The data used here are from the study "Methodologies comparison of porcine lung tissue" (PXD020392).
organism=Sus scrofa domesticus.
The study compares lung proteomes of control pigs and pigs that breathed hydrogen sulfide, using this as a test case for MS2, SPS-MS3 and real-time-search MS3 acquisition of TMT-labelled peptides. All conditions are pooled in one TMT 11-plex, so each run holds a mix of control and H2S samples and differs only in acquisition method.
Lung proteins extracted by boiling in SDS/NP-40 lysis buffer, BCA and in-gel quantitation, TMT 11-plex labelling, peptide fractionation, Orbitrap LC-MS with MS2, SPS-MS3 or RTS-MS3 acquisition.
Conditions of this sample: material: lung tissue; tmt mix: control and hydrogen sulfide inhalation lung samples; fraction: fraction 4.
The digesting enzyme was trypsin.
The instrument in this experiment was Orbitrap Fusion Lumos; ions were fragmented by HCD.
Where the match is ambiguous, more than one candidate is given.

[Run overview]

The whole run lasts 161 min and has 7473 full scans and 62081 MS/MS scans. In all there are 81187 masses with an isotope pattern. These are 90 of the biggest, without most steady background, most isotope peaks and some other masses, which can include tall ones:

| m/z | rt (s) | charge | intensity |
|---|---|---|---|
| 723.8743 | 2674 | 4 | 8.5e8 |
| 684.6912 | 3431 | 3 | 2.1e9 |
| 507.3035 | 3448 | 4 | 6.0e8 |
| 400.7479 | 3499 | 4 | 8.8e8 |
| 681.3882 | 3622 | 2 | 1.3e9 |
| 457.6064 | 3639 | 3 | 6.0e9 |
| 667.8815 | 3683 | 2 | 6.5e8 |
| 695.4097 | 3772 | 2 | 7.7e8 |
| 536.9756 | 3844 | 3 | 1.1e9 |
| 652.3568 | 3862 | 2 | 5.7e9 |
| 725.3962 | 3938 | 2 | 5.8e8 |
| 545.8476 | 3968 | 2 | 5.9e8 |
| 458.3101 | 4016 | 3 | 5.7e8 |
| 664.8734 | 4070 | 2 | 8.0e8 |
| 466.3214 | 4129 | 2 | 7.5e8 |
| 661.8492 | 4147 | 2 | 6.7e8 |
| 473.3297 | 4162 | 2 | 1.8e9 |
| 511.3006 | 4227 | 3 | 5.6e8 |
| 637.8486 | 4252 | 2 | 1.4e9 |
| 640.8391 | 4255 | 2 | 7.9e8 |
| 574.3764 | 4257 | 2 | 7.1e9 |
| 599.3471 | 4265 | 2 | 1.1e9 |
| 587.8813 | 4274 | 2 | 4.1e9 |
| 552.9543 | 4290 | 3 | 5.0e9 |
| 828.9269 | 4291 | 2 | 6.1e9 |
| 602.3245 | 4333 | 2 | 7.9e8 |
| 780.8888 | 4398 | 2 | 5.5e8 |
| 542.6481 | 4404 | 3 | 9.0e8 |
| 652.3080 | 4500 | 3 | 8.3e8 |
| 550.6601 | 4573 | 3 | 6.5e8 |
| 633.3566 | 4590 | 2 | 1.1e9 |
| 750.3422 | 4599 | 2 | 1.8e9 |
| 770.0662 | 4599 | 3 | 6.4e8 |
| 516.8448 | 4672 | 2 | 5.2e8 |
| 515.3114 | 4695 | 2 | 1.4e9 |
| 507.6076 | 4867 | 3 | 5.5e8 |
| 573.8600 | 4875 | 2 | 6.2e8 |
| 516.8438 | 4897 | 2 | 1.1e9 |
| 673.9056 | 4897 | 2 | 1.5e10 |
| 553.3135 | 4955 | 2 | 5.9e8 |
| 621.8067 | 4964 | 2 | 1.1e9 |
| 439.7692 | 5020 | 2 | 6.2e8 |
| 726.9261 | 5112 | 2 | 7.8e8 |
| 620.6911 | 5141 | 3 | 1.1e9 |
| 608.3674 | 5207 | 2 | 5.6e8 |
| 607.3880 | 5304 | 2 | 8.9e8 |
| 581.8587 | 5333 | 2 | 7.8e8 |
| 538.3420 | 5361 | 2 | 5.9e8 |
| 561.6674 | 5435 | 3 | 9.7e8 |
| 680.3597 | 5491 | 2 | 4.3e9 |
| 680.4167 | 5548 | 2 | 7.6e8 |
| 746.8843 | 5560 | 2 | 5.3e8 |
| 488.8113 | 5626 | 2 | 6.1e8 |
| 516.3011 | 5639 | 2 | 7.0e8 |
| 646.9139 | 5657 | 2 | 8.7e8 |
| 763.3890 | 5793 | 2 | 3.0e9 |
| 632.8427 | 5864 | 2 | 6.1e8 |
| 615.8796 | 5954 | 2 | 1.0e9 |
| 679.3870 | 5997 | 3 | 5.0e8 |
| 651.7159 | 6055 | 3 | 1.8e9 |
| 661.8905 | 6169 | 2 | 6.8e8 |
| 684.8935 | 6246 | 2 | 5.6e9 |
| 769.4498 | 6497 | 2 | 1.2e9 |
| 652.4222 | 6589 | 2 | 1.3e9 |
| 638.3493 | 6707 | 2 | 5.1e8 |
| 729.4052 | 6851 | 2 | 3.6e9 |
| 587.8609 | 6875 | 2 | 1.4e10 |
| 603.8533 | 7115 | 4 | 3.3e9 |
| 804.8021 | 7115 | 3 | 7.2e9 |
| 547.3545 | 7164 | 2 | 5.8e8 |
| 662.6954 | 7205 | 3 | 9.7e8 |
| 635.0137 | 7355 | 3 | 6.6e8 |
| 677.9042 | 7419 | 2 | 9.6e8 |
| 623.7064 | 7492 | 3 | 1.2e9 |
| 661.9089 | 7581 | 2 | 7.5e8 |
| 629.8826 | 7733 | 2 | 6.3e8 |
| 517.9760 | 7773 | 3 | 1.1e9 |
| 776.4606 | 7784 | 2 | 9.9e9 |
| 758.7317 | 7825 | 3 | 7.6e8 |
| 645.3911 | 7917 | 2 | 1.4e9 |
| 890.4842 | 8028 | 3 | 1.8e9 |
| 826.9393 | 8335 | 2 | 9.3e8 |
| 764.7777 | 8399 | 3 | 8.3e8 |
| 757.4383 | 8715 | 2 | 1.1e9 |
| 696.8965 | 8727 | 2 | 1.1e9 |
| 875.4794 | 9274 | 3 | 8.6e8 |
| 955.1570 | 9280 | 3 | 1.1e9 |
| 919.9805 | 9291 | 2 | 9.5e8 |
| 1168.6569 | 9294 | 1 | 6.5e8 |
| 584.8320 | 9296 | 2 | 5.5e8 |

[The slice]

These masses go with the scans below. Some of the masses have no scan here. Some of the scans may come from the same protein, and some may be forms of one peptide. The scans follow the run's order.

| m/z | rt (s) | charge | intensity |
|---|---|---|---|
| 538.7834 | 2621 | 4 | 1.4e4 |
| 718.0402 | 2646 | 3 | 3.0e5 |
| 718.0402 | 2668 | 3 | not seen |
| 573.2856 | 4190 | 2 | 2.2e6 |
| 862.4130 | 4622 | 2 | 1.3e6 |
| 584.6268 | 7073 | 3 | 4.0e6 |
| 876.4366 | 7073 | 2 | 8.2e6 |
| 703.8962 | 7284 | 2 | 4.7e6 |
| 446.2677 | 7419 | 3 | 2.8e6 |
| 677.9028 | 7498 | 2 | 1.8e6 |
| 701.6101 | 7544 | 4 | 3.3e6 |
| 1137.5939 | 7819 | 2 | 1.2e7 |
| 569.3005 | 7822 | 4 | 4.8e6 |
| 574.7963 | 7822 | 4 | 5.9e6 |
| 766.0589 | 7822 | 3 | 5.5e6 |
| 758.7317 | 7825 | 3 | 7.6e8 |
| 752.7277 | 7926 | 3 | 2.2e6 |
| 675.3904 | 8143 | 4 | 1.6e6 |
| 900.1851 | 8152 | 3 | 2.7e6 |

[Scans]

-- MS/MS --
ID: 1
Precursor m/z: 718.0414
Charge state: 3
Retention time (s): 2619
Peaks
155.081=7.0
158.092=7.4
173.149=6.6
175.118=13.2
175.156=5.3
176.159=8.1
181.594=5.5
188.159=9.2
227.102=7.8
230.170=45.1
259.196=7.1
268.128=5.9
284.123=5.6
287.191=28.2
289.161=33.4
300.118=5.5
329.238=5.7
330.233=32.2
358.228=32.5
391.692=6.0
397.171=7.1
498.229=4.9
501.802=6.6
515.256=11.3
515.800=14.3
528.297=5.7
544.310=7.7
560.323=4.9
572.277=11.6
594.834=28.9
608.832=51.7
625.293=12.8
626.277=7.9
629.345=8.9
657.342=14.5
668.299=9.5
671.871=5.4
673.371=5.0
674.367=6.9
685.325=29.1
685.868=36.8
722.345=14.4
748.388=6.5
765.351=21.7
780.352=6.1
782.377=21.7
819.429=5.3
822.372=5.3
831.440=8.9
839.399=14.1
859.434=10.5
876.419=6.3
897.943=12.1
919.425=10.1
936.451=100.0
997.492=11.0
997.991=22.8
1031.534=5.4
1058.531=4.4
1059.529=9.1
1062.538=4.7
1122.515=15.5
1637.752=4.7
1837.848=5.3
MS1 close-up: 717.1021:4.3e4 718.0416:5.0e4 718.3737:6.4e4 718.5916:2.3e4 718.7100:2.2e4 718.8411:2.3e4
Peptide: (tmt)-GAP(ox)GEK(tmt)GEP(ox)GPP(ox)GPEGGR (prob. 75%)
Protein: Collagen alpha-2(VI) chain (A0A480W6C8), if the peptide is right
Fragment matches: 155.081 = internal-GP, 158.092 = y1-NH3, 175.118 = y1, 227.102 = internal-PE, 230.170 = intact tag, 259.196 = a1, 268.128 = internal-P(ox)GP, 284.123 = internal-GPE, 287.191 = b1, 289.161 = y3, 300.118 = internal-P(ox)GE, 330.233 = a2, 358.228 = b2, 391.692 = y8²⁺, 397.171 = internal-EP(ox)GP, 498.229 = y5-NH3, 515.256 = y5, 528.297 = b4, 572.277 = y6, 629.345 = a5, 657.342 = b5, 668.299 = y7-NH3, 673.371 = internal-EK(tmt)GE, 685.325 = y7, 685.868 = b10²⁺, 748.388 = y13²⁺, 765.351 = y8-NH3, 782.377 = y8, 819.429 = b13²⁺, 822.372 = y9-NH3, 839.399 = y9, 859.434 = b14-NH3²⁺, 897.943 = y16²⁺

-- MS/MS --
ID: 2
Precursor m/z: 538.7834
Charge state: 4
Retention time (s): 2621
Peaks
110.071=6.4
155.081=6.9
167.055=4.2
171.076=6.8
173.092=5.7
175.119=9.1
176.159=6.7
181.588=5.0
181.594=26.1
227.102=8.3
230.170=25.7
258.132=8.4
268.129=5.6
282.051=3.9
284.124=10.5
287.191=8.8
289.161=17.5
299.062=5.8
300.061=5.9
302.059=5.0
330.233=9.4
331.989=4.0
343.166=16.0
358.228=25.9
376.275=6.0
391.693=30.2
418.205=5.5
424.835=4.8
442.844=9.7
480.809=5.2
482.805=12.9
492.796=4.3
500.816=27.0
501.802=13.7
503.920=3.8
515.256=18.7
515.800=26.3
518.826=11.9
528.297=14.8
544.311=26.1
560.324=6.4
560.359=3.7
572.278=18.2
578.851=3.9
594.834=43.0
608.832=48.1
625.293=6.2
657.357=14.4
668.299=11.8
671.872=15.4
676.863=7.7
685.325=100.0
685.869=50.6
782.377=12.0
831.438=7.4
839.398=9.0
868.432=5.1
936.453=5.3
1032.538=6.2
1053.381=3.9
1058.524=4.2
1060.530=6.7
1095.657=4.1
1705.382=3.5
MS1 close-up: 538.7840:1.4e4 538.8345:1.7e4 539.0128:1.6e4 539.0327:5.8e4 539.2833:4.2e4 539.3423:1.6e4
Peptide: (tmt)-GAP(ox)GEK(tmt)GEP(ox)GPP(ox)GPEGGR (prob. 75%)
Protein: Collagen alpha-2(VI) chain (A0A480W6C8), if the peptide is right
Fragment matches: 155.081 = internal-GP, 171.076 = internal-P(ox)G, 175.119 = y1, 227.102 = internal-PE, 230.170 = intact tag, 258.132 = y5²⁺, 268.129 = internal-P(ox)GP, 284.124 = internal-GPE, 287.191 = b1, 289.161 = y3, 330.233 = a2, 343.166 = y7²⁺, 358.228 = b2, 391.693 = y8²⁺, 418.205 = y4, 515.256 = y5, 528.297 = b4, 572.278 = y6, 657.357 = b9²⁺, 668.299 = y7-NH3, 676.863 = b10-H2O²⁺, 685.325 = y7, 685.869 = b10²⁺, 782.377 = y8, 839.398 = y9

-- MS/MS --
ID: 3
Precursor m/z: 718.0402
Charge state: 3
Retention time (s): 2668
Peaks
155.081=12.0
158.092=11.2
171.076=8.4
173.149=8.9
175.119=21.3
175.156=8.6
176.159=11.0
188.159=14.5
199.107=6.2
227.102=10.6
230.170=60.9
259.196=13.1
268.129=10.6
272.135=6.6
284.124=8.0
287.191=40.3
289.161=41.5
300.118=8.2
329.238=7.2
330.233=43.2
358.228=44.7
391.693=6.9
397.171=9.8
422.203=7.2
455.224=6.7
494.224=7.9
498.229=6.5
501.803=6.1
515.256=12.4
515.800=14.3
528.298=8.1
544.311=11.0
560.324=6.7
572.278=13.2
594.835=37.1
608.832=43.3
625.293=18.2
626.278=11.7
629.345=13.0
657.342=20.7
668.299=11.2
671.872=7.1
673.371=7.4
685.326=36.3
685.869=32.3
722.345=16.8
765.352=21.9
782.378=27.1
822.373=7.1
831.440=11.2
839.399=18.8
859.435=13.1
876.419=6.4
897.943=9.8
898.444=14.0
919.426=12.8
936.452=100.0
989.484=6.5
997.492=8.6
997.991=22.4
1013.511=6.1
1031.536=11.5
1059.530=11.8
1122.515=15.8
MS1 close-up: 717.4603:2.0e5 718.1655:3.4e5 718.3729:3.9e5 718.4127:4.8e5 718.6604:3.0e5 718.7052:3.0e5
Peptide: (tmt)-GAP(ox)GEK(tmt)GEP(ox)GPP(ox)GPEGGR (prob. 75%)
Protein: Collagen alpha-2(VI) chain (A0A480W6C8), if the peptide is right
Fragment matches: 155.081 = internal-GP, 158.092 = y1-NH3, 171.076 = internal-P(ox)G, 175.119 = y1, 199.107 = internal-PE-CO, 227.102 = internal-PE, 230.170 = intact tag, 259.196 = a1, 268.129 = internal-P(ox)GP, 272.135 = y3-NH3, 284.124 = internal-GPE, 287.191 = b1, 289.161 = y3, 300.118 = internal-P(ox)GE, 330.233 = a2, 358.228 = b2, 391.693 = y8²⁺, 397.171 = internal-EP(ox)GP, 494.224 = internal-PP(ox)GPE, 498.229 = y5-NH3, 515.256 = y5, 528.298 = b4, 572.278 = y6, 629.345 = a5, 657.342 = b5, 668.299 = y7-NH3, 673.371 = internal-EK(tmt)GE, 685.326 = y7, 685.869 = b10²⁺, 765.352 = y8-NH3, 782.378 = y8, 822.373 = y9-NH3, 839.399 = y9, 859.435 = b14-NH3²⁺, 897.943 = y16²⁺, 898.444 = y16²⁺ 13C

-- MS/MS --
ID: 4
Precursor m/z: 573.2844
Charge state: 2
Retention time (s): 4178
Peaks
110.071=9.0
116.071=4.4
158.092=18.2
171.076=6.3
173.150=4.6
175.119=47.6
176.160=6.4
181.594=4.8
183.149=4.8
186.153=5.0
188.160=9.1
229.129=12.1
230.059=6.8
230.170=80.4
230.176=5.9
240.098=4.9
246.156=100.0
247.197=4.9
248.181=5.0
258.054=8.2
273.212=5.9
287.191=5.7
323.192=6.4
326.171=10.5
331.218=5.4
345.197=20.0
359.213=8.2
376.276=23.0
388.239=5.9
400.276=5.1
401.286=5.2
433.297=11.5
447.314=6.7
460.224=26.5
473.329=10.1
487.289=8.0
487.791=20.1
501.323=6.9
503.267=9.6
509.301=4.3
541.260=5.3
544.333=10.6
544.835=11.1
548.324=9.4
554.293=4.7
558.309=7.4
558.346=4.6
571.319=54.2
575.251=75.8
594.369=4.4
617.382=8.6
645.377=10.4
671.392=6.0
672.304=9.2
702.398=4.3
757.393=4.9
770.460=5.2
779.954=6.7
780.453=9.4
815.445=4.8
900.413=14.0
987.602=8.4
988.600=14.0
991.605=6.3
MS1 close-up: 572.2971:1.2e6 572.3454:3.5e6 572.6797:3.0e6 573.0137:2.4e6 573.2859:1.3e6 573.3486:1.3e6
Peptide: (tmt)-DDDPLN(deam)AR (prob. 99%)
Protein: Collagen alpha-2(VI) chain (A0A480W6C8)
Fragment matches: 158.092 = y1-NH3, 175.119 = y1, 229.129 = y2-NH3, 230.170 = intact tag, 246.156 = y2, 326.171 = internal-DPL, 345.197 = b1, 460.224 = b2, 554.293 = y5-NH3, 571.319 = y5, 575.251 = b3, 672.304 = b4, 900.413 = b6

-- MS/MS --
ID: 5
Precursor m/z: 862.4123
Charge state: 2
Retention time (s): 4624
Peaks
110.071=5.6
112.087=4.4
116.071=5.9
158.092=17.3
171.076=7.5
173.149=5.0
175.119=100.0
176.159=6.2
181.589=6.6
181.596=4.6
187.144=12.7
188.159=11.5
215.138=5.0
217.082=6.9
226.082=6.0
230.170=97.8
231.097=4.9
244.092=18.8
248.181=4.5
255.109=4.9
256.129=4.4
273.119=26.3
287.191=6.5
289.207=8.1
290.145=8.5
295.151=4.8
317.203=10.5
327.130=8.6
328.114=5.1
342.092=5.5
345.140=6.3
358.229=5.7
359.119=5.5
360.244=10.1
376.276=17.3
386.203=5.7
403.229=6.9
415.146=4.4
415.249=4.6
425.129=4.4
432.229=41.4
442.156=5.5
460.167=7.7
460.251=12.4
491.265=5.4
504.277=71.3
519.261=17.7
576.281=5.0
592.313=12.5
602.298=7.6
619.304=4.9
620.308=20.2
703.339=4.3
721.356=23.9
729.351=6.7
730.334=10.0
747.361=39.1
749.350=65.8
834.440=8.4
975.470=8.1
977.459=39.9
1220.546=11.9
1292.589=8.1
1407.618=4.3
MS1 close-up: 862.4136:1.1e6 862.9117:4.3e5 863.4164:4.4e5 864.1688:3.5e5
Peptide: (tmt)-SDSTEIDQDTIN(deam)R (prob. 99%)
Protein: Collagen alpha-2(VI) chain (A0A480W6C8)
Fragment matches: 112.087 = immonium R-NH3, 158.092 = y1-NH3, 175.119 = y1, 187.144 = internal-TI-CO, 215.138 = internal-TI, 217.082 = internal-DT, 230.170 = intact tag, 231.097 = internal-TE, 244.092 = internal-DQ, 273.119 = y2-NH3, 289.207 = a1, 290.145 = y2, 317.203 = b1, 327.130 = internal-QDT-H2O, 345.140 = internal-QDT, 359.119 = internal-DQD, 386.203 = y3-NH3, 403.229 = y3, 432.229 = b2, 460.167 = internal-DQDT, 491.265 = a3, 504.277 = y4, 519.261 = b3, 592.313 = a4, 602.298 = b4-H2O, 619.304 = y5, 620.308 = b4, 721.356 = a5, 729.351 = y6-H2O, 730.334 = y6-NH3, 747.361 = y6, 749.350 = b5, 975.470 = y8, 977.459 = b7, 1220.546 = b9, 1292.589 = y11, 1407.618 = y12

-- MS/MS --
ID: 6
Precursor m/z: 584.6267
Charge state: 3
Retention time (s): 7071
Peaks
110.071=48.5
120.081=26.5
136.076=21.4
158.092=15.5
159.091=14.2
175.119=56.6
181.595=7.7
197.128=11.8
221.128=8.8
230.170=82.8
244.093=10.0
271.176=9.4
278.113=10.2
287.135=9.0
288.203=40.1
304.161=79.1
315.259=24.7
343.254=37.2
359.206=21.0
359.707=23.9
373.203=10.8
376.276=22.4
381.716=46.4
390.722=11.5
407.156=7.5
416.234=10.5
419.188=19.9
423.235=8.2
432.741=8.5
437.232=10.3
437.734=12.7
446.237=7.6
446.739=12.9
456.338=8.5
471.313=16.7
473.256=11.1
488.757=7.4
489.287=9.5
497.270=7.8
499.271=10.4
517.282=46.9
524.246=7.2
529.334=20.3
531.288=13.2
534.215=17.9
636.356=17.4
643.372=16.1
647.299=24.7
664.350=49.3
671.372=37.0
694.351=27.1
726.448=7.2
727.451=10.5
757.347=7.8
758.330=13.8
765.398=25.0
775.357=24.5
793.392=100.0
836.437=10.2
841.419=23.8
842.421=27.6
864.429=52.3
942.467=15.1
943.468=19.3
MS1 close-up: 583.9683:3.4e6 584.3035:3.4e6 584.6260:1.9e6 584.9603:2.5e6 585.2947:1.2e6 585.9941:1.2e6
Peptide: (tmt)-EGTFEAIQLDDER (prob. 99%)
Protein: Collagen alpha-2(VI) chain (A0A480W6C8)
Fragment matches: 120.081 = immonium F, 158.092 = y1-NH3, 175.119 = y1, 230.170 = intact tag, 287.135 = y2-NH3, 304.161 = y2, 416.234 = b2, 419.188 = y3, 489.287 = a3, 499.271 = b3-H2O, 517.282 = b3, 534.215 = y4, 636.356 = a4, 647.299 = y5, 664.350 = b4, 757.347 = y6-H2O, 758.330 = y6-NH3, 765.398 = a5, 775.357 = y6, 793.392 = b5, 836.437 = a6, 864.429 = b6

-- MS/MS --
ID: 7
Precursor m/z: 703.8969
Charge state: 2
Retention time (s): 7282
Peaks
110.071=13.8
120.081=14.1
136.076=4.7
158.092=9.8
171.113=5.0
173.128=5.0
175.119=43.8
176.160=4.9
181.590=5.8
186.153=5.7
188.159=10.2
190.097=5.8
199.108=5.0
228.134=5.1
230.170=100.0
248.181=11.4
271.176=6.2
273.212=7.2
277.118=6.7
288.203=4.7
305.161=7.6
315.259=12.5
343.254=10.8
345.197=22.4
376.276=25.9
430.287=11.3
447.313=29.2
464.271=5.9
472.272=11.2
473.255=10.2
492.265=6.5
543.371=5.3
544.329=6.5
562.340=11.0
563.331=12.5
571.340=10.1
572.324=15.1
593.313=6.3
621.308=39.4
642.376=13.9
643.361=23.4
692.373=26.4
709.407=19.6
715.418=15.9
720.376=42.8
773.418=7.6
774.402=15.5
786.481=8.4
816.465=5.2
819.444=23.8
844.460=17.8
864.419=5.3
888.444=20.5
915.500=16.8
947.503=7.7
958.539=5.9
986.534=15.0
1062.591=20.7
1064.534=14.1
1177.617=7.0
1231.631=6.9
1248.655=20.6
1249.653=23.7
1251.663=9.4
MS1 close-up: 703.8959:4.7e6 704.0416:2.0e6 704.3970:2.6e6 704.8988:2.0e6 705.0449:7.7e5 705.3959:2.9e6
Peptide: (tmt)-ISLGDEAAVFR (prob. 99%)
Protein: Collagen alpha-2(VI) chain (A0A480W6C8)
Fragment matches: 120.081 = immonium F, 158.092 = y1-NH3, 175.119 = y1, 230.170 = intact tag, 305.161 = y2-NH3, 315.259 = a1, 343.254 = b1, 430.287 = b2, 543.371 = b3, 563.331 = y5, 692.373 = y6, 715.418 = b5, 816.465 = a6, 844.460 = b6, 864.419 = y8, 915.500 = b7, 958.539 = a8, 986.534 = b8, 1064.534 = y10

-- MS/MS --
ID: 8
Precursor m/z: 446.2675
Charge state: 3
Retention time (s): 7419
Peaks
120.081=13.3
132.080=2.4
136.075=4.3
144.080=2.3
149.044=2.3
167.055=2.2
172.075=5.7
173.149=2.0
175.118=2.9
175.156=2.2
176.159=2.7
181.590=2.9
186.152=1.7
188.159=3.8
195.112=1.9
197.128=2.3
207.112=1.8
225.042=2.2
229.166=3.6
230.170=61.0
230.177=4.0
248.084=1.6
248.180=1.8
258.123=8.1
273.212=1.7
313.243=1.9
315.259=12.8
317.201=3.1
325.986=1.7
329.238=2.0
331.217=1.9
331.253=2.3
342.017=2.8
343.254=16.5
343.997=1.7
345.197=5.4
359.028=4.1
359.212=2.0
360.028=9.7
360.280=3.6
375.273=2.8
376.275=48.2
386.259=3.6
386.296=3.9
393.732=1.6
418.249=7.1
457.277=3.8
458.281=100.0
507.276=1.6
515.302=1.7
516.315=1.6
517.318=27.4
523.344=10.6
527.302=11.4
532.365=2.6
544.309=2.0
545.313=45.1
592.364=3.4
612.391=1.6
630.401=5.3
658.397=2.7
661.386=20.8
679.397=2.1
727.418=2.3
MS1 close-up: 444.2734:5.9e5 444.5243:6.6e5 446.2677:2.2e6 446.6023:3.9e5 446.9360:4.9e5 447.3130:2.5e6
Peptide: (tmt)-IDSLSS(-h2o)FK(tmt) (prob. 65%); alternatively (tmt)-IDSLS(-h2o)SFK(tmt) (prob. 25%)
Positional isomers that this scan does not fully resolve.
Protein: Collagen alpha-2(VI) chain (A0A480W6C8)
Fragment matches, assuming the first: 120.081 = immonium F, 230.170 = intact tag, 315.259 = a1, 343.254 = b1, 376.275 = y1, 458.281 = b2, 517.318 = a3, 523.344 = y2, 527.302 = b3-H2O, 545.313 = b3, 592.364 = y3, 630.401 = a4, 658.397 = b4, 661.386 = y4-H2O, 679.397 = y4, 727.418 = b5-H2O

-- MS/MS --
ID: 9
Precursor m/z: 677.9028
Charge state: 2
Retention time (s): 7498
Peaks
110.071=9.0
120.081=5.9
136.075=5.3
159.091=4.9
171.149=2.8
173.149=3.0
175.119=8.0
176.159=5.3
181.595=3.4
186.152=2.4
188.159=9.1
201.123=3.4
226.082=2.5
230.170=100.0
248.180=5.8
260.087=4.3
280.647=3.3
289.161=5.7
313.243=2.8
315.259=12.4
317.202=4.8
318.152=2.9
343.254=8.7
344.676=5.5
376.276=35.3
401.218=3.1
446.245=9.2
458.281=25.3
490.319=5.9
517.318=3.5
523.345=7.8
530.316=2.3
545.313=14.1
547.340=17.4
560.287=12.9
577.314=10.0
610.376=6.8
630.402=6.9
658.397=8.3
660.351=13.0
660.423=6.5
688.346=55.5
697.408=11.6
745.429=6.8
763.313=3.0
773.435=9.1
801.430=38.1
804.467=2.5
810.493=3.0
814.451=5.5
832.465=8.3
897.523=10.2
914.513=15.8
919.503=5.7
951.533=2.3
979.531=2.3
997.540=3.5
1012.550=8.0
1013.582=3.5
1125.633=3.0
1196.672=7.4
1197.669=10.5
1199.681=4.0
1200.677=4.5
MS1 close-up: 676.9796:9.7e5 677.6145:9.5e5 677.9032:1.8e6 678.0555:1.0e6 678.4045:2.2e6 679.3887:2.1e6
Peptide: (tmt)-IDSLSSFK(tmt) (prob. 99%)
Protein: Collagen alpha-2(VI) chain (A0A480W6C8)
Fragment matches: 120.081 = immonium F, 230.170 = intact tag, 315.259 = a1, 343.254 = b1, 376.276 = y1, 458.281 = b2, 517.318 = a3, 523.345 = y2, 545.313 = b3, 610.376 = y3, 630.402 = a4, 658.397 = b4, 697.408 = y4, 745.429 = b5, 804.467 = a6, 810.493 = y5, 814.451 = b6-H2O, 832.465 = b6, 897.523 = y6, 951.533 = a7, 979.531 = b7, 1012.550 = y7

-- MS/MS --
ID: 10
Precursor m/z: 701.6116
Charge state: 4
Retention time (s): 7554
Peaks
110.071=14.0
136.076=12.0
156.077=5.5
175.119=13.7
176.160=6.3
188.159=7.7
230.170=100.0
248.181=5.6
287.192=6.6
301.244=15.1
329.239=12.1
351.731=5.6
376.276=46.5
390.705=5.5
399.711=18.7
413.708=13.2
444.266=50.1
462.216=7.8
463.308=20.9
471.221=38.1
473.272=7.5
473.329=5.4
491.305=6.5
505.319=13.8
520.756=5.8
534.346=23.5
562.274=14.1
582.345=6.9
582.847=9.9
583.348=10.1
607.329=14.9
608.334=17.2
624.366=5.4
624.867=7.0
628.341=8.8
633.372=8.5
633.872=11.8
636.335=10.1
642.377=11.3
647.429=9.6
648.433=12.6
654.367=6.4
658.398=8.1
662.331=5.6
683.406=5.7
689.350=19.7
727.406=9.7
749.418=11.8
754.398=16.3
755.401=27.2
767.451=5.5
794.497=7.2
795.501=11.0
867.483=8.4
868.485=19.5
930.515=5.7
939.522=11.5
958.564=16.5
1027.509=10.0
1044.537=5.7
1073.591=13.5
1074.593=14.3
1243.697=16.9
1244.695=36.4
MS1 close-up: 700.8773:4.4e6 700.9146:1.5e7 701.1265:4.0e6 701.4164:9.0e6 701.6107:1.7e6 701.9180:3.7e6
Peptide: (tmt)-ALC(cam)N(deam)HDVTVTAIGIGDM(ox)FHEK(tmt) (prob. 80%)
Protein: Collagen alpha-2(VI) chain (A0A480W6C8), if the peptide is right
Fragment matches: 110.071 = immonium H, 230.170 = intact tag, 376.276 = y1, 413.708 = b5²⁺, 462.216 = b6-H2O²⁺, 471.221 = b6²⁺, 505.319 = y2, 520.756 = b7²⁺, 562.274 = b8-H2O²⁺, 624.366 = y3-H2O, 642.377 = y3, 662.331 = b10-H2O²⁺, 689.350 = b4, 754.398 = b12-H2O²⁺, 1044.537 = y7-CH4SO

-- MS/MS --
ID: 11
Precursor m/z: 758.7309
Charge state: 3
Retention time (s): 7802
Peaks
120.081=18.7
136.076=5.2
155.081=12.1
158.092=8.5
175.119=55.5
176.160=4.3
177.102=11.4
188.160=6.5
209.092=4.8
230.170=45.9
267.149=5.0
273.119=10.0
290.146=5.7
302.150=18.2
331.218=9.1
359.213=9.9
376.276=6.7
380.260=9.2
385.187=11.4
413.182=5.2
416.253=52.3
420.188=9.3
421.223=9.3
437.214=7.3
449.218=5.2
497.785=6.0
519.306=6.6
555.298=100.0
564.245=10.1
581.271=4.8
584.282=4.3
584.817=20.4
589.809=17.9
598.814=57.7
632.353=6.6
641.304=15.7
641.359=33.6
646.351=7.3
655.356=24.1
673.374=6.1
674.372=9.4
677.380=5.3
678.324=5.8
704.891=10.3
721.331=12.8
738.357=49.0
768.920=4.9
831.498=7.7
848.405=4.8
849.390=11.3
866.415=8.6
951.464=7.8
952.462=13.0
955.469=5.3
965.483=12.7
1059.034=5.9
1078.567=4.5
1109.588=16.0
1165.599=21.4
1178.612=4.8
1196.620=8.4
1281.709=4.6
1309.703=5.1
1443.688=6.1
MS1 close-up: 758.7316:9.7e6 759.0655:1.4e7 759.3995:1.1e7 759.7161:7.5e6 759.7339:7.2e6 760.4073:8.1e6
Peptide: (tmt)-EK(tmt)DYDSLVQPGFFDR (prob. 99%)
Protein: Collagen alpha-2(VI) chain (A0A480W6C8)
Fragment matches: 120.081 = immonium F, 136.076 = immonium Y, 155.081 = internal-PG, 158.092 = y1-NH3, 175.119 = y1, 230.170 = intact tag, 273.119 = y2-NH3, 290.146 = y2, 302.150 = internal-PGF, 331.218 = a1, 359.213 = b1, 416.253 = b3²⁺, 420.188 = y3-NH3, 437.214 = y3, 449.218 = internal-PGFF, 497.785 = b4²⁺, 555.298 = b5²⁺, 564.245 = internal-PGFFD, 584.282 = y4, 589.809 = b6-H2O²⁺, 598.814 = b6²⁺, 641.304 = y5, 646.351 = b7-H2O²⁺, 655.356 = b7²⁺, 704.891 = b8²⁺, 721.331 = y6-NH3, 738.357 = y6, 768.920 = b9²⁺, 831.498 = b3, 848.405 = y7-H2O, 849.390 = y7-NH3, 866.415 = y7, 965.483 = y8, 1078.567 = y9, 1109.588 = b5, 1165.599 = y10, 1178.612 = b6-H2O, 1196.620 = b6, 1281.709 = a7, 1309.703 = b7, 1443.688 = y12

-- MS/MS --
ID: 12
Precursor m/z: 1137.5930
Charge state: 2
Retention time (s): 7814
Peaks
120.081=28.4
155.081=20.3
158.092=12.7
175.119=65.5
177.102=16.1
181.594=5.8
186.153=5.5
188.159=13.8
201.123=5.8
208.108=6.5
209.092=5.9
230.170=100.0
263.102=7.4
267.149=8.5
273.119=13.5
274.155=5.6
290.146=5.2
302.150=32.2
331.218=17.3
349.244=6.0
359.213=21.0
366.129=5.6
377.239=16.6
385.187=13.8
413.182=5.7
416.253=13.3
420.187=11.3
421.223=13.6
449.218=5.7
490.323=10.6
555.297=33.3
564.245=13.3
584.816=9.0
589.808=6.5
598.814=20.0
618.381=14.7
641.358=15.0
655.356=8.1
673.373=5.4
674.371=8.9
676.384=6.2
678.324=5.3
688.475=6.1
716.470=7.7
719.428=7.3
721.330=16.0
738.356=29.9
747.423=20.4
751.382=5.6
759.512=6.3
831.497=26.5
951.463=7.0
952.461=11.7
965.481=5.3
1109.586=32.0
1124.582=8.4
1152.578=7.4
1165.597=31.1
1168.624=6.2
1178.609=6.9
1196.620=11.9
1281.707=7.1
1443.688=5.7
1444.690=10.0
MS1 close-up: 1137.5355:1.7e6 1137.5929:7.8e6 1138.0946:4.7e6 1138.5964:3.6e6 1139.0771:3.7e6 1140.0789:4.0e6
Same neutral mass as scan 11, at another charge and at about the same time. The peaks in common include that scan's b6, b7²⁺, y1, y2, y6, y8, y10 and y12.
Peptide: (tmt)-EK(tmt)DYDSLVQPGFFDR (prob. 99%)
Protein: Collagen alpha-2(VI) chain (A0A480W6C8)
Fragment matches: 120.081 = immonium F, 158.092 = y1-NH3, 175.119 = y1, 230.170 = intact tag, 273.119 = y2-NH3, 290.146 = y2, 302.150 = internal-PGF, 331.218 = a1, 359.213 = b1, 366.129 = internal-YDS, 420.187 = y3-NH3, 449.218 = internal-PGFF, 564.245 = internal-PGFFD, 655.356 = b7²⁺, 688.475 = a2, 716.470 = b2, 721.330 = y6-NH3, 738.356 = y6, 751.382 = internal-K(tmt)DYD, 831.497 = b3, 965.481 = y8, 1109.586 = b5, 1165.597 = y10, 1168.624 = a6, 1178.609 = b6-H2O, 1196.620 = b6, 1443.688 = y12

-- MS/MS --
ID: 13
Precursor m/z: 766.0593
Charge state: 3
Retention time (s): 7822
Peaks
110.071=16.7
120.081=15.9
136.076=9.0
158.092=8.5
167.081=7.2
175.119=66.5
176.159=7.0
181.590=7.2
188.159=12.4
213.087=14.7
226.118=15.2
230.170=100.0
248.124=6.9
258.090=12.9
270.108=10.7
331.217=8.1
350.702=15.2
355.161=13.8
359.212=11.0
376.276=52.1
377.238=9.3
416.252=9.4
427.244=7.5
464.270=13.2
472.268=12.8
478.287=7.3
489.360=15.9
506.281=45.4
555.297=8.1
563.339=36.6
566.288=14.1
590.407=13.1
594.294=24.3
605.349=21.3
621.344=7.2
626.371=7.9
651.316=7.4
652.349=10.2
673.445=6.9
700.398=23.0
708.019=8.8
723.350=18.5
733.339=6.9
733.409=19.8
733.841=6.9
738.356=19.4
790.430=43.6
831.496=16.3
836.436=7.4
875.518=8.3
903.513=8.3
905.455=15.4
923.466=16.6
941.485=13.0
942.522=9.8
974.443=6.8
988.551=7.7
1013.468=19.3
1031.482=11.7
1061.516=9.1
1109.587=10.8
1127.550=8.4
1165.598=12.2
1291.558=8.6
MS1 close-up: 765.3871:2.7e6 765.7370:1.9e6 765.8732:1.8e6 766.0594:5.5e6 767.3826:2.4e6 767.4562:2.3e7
Peptide: (tmt)-EK(tmt)DYDSLVQPGFFDR, carrying a sodium ion in place of a proton (+21.982 Da) at an undetermined site (prob. 40%)
Protein: Collagen alpha-2(VI) chain (A0A480W6C8), if the peptide is right
Fragment matches: 120.081 = immonium F, 136.076 = immonium Y, 158.092 = y1-NH3, 175.119 = y1, 230.170 = intact tag, 331.217 = a1, 359.212 = b1, 416.252 = b3²⁺, 566.288 = b5²⁺, 733.339 = y12²⁺, 733.841 = y12²⁺ 13C, 738.356 = y6, 831.496 = b3, 1165.598 = y10

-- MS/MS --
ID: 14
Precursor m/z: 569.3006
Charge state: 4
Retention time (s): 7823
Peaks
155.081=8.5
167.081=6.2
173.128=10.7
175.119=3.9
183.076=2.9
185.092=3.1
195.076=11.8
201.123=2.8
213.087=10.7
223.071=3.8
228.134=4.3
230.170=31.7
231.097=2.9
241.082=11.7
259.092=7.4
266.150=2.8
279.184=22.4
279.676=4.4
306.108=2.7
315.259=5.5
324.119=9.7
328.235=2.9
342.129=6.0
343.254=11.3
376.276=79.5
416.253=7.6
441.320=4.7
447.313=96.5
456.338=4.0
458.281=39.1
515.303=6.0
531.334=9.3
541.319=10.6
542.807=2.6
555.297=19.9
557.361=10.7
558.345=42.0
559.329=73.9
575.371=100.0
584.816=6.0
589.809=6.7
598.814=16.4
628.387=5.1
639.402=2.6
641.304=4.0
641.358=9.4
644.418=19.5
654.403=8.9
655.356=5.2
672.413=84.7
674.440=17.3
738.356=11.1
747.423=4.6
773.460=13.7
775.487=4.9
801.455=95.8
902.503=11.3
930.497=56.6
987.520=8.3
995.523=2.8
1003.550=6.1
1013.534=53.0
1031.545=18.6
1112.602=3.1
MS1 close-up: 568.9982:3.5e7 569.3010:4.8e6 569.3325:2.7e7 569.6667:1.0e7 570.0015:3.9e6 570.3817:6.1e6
Same neutral mass as scan 12, in a different charge state and at about the same time. Shared peaks include scan 12's b7²⁺, y1 and y6.
Peptide: (tmt)-EK(tmt)DYDSLVQPGFFDR (prob. 90%)
Protein: Collagen alpha-2(VI) chain (A0A480W6C8)
Fragment matches: 175.119 = y1, 230.170 = intact tag, 416.253 = b3²⁺, 555.297 = b5²⁺, 589.809 = b6-H2O²⁺, 598.814 = b6²⁺, 641.304 = y5, 655.356 = b7²⁺, 738.356 = y6
Further peaks fit a co-eluting peptide: (tmt)-LDTLEETVQAK(tmt) (3+), giving 376.276 = y1, 447.313 = y2, 458.281 = b2, 559.329 = b3, 575.371 = y3, 672.413 = b4, 674.440 = y4, 775.487 = y5, 801.455 = b5, 930.497 = b6, 1031.545 = b7

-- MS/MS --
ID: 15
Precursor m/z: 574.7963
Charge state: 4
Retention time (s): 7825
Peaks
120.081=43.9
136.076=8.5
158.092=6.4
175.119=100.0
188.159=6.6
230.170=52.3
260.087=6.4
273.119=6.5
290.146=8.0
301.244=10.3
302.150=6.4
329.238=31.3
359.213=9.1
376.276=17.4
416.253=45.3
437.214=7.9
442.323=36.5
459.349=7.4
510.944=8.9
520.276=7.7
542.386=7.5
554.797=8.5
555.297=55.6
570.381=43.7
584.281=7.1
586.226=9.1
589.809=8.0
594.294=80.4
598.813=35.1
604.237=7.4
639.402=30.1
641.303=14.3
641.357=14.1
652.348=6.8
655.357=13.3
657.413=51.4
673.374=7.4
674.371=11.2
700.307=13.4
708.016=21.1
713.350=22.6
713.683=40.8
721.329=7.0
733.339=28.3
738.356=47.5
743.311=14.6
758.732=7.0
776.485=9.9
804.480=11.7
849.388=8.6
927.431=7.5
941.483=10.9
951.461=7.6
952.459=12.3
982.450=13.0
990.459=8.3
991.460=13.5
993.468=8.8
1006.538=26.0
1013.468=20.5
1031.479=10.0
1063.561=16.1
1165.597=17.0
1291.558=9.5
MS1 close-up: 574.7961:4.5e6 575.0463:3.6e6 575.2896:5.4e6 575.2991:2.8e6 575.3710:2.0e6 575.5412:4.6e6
Peptide: unassigned

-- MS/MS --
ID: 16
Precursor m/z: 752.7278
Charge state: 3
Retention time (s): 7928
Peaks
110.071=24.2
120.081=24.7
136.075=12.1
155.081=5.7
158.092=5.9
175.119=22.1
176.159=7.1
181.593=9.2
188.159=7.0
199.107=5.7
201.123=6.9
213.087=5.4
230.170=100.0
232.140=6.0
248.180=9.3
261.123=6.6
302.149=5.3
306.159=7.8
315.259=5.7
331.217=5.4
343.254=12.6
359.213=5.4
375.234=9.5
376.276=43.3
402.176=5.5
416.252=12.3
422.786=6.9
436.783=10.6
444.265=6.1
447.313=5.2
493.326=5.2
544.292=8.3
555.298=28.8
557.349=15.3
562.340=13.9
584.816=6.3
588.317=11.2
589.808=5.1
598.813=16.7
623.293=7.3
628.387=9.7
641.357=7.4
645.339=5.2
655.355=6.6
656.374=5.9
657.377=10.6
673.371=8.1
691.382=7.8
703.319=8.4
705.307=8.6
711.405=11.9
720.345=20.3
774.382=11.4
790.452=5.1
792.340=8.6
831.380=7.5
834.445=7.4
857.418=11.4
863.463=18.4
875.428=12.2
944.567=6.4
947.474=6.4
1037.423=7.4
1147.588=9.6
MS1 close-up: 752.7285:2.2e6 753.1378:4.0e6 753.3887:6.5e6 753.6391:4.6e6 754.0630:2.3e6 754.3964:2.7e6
Compared with scan 11, this peptide measures about 18.01 Da lighter. Recurring here: scan 11's b1, b3²⁺, b5²⁺, b6²⁺, b7²⁺ and y1. Moved by the same mass: that scan's y5 to 623.293, y6 to 720.345, y8 to 947.474, y10 to 1147.588.
Peptide: (tmt)-EK(tmt)DYDSLVQPGFFD(-h2o)R (prob. 85%)
Protein: Collagen alpha-2(VI) chain (A0A480W6C8)
Fragment matches: 120.081 = immonium F, 136.075 = immonium Y, 158.092 = y1-NH3, 175.119 = y1, 230.170 = intact tag, 302.149 = internal-PGF, 331.217 = a1, 359.213 = b1, 402.176 = y3-NH3, 416.252 = b3²⁺, 555.298 = b5²⁺, 589.808 = b6-H2O²⁺, 598.813 = b6²⁺, 623.293 = y5, 655.355 = b7²⁺, 703.319 = y6-NH3, 720.345 = y6, 831.380 = y7-NH3, 947.474 = y8, 1147.588 = y10

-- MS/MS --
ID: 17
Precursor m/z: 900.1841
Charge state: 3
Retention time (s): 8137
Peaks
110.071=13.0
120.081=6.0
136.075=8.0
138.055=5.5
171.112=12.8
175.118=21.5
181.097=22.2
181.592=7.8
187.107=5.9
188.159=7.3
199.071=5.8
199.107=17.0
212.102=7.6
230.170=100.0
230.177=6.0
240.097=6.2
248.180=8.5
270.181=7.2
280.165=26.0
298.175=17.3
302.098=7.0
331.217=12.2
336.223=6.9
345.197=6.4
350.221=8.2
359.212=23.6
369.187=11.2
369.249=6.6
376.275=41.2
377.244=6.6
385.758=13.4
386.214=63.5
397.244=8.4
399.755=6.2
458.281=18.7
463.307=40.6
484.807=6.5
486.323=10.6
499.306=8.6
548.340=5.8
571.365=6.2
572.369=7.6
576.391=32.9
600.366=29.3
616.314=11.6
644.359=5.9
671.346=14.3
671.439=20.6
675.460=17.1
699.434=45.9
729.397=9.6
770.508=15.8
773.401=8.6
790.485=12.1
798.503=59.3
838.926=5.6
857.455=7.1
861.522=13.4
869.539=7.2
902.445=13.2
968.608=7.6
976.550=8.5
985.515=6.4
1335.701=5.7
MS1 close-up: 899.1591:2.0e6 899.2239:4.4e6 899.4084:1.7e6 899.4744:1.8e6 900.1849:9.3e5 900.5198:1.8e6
Peptide: K(tmt)QNVVPTVVAVGSDVDADVLSK(tmt) (prob. 95%)
Protein: Collagen alpha-2(VI) chain (A0A480W6C8)
Fragment matches: 230.170 = intact tag, 270.181 = internal-VVA, 280.165 = internal-VPT-H2O, 298.175 = internal-VPT, 302.098 = internal-DAD, 350.221 = b4²⁺, 369.249 = internal-VVAV, 376.275 = y1, 397.244 = internal-VVPT, 399.755 = b5²⁺, 463.307 = y2, 486.323 = b2, 548.340 = b8²⁺, 572.369 = a3, 576.391 = y3, 600.366 = b3, 671.439 = a4, 675.460 = y4, 699.434 = b4, 770.508 = a5, 790.485 = y5, 798.503 = b5, 861.522 = y6, 976.550 = y7

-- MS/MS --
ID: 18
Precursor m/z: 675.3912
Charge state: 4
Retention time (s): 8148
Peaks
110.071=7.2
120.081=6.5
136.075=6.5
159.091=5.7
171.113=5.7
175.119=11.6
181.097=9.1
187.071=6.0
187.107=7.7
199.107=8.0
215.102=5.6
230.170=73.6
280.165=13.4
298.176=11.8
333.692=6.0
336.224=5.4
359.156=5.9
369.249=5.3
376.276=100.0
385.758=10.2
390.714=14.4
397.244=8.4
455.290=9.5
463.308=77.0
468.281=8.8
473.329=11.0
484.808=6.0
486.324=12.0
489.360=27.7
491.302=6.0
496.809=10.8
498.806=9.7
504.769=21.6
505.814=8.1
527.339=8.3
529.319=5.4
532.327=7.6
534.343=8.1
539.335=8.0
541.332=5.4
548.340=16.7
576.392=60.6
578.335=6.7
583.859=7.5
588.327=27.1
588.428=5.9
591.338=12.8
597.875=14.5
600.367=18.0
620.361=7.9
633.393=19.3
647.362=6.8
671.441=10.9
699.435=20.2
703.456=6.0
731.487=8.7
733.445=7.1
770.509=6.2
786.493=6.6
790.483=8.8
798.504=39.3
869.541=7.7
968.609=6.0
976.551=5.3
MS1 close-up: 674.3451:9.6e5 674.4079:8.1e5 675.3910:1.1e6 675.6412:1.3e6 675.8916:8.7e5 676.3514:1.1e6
Same neutral mass as scan 17, in a different charge state and at about the same time. Recurring here: scan 17's b4, b5, b8²⁺, y1, y2, y3, y5 and y7.
Peptide: K(tmt)QNVVPTVVAVGSDVDADVLSK(tmt) (prob. 95%)
Protein: Collagen alpha-2(VI) chain (A0A480W6C8)
Fragment matches: 171.113 = internal-VA, 181.097 = internal-PT-H2O, 187.071 = internal-DA, 187.107 = internal-DV-CO, 199.107 = internal-PT, 215.102 = internal-DV, 230.170 = intact tag, 280.165 = internal-VPT-H2O, 298.176 = internal-VPT, 359.156 = internal-VGSD, 369.249 = internal-VVAV, 376.276 = y1, 397.244 = internal-VVPT, 463.308 = y2, 468.281 = internal-PTVVA, 486.324 = b2, 498.806 = b7²⁺, 539.335 = b8-H2O²⁺, 548.340 = b8²⁺, 576.392 = y3, 597.875 = b9²⁺, 600.367 = b3, 633.393 = b10²⁺, 671.441 = a4, 699.435 = b4, 770.509 = a5, 790.483 = y5, 798.504 = b5, 976.551 = y7

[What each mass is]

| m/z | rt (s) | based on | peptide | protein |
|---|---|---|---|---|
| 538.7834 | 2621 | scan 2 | (tmt)-GAP(ox)GEK(tmt)GEP(ox)GPP(ox)GPEGGR (uncertain) | Collagen alpha-2(VI) chain (A0A480W6C8), if the peptide is right |
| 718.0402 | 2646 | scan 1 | (tmt)-GAP(ox)GEK(tmt)GEP(ox)GPP(ox)GPEGGR (uncertain) | Collagen alpha-2(VI) chain (A0A480W6C8), if the peptide is right |
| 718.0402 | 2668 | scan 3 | (tmt)-GAP(ox)GEK(tmt)GEP(ox)GPP(ox)GPEGGR (uncertain) | Collagen alpha-2(VI) chain (A0A480W6C8), if the peptide is right |
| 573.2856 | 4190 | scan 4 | (tmt)-DDDPLN(deam)AR | Collagen alpha-2(VI) chain (A0A480W6C8) |
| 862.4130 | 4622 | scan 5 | (tmt)-SDSTEIDQDTIN(deam)R | Collagen alpha-2(VI) chain (A0A480W6C8) |
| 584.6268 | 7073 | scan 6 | (tmt)-EGTFEAIQLDDER | Collagen alpha-2(VI) chain (A0A480W6C8) |
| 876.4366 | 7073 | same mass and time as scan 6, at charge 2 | (tmt)-EGTFEAIQLDDER | Collagen alpha-2(VI) chain (A0A480W6C8) |
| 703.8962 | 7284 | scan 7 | (tmt)-ISLGDEAAVFR | Collagen alpha-2(VI) chain (A0A480W6C8) |
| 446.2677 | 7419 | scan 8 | (tmt)-IDSLSS(-h2o)FK(tmt) (site uncertain) | Collagen alpha-2(VI) chain (A0A480W6C8) |
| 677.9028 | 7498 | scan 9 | (tmt)-IDSLSSFK(tmt) | Collagen alpha-2(VI) chain (A0A480W6C8) |
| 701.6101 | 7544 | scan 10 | (tmt)-ALC(cam)N(deam)HDVTVTAIGIGDM(ox)FHEK(tmt) (uncertain) | Collagen alpha-2(VI) chain (A0A480W6C8), if the peptide is right |
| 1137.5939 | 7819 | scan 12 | (tmt)-EK(tmt)DYDSLVQPGFFDR | Collagen alpha-2(VI) chain (A0A480W6C8) |
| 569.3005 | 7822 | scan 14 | (tmt)-EK(tmt)DYDSLVQPGFFDR | Collagen alpha-2(VI) chain (A0A480W6C8) |
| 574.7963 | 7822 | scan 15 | unknown | - |
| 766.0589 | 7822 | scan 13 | (tmt)-EK(tmt)DYDSLVQPGFFDR with a sodium ion in place of a proton (+21.982 Da); the site is not settled (only a guess) | Collagen alpha-2(VI) chain (A0A480W6C8), if the peptide is right |
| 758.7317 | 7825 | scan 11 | (tmt)-EK(tmt)DYDSLVQPGFFDR | Collagen alpha-2(VI) chain (A0A480W6C8) |
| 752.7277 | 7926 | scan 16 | (tmt)-EK(tmt)DYDSLVQPGFFD(-h2o)R | Collagen alpha-2(VI) chain (A0A480W6C8) |
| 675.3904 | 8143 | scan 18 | K(tmt)QNVVPTVVAVGSDVDADVLSK(tmt) | Collagen alpha-2(VI) chain (A0A480W6C8) |
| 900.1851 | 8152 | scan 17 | K(tmt)QNVVPTVVAVGSDVDADVLSK(tmt) | Collagen alpha-2(VI) chain (A0A480W6C8) |

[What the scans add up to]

- Scans 4, 5, 6, 7, 8, 9, 11, 12, 14, 16, 17 and 18: 7 peptides of Collagen alpha-2(VI) chain (A0A480W6C8). These scans cover residues 229-241, 676-696, 877-884 and 974-1021 of its 1027 residues. Scans 1, 2, 3, 10 and 13 may belong here too.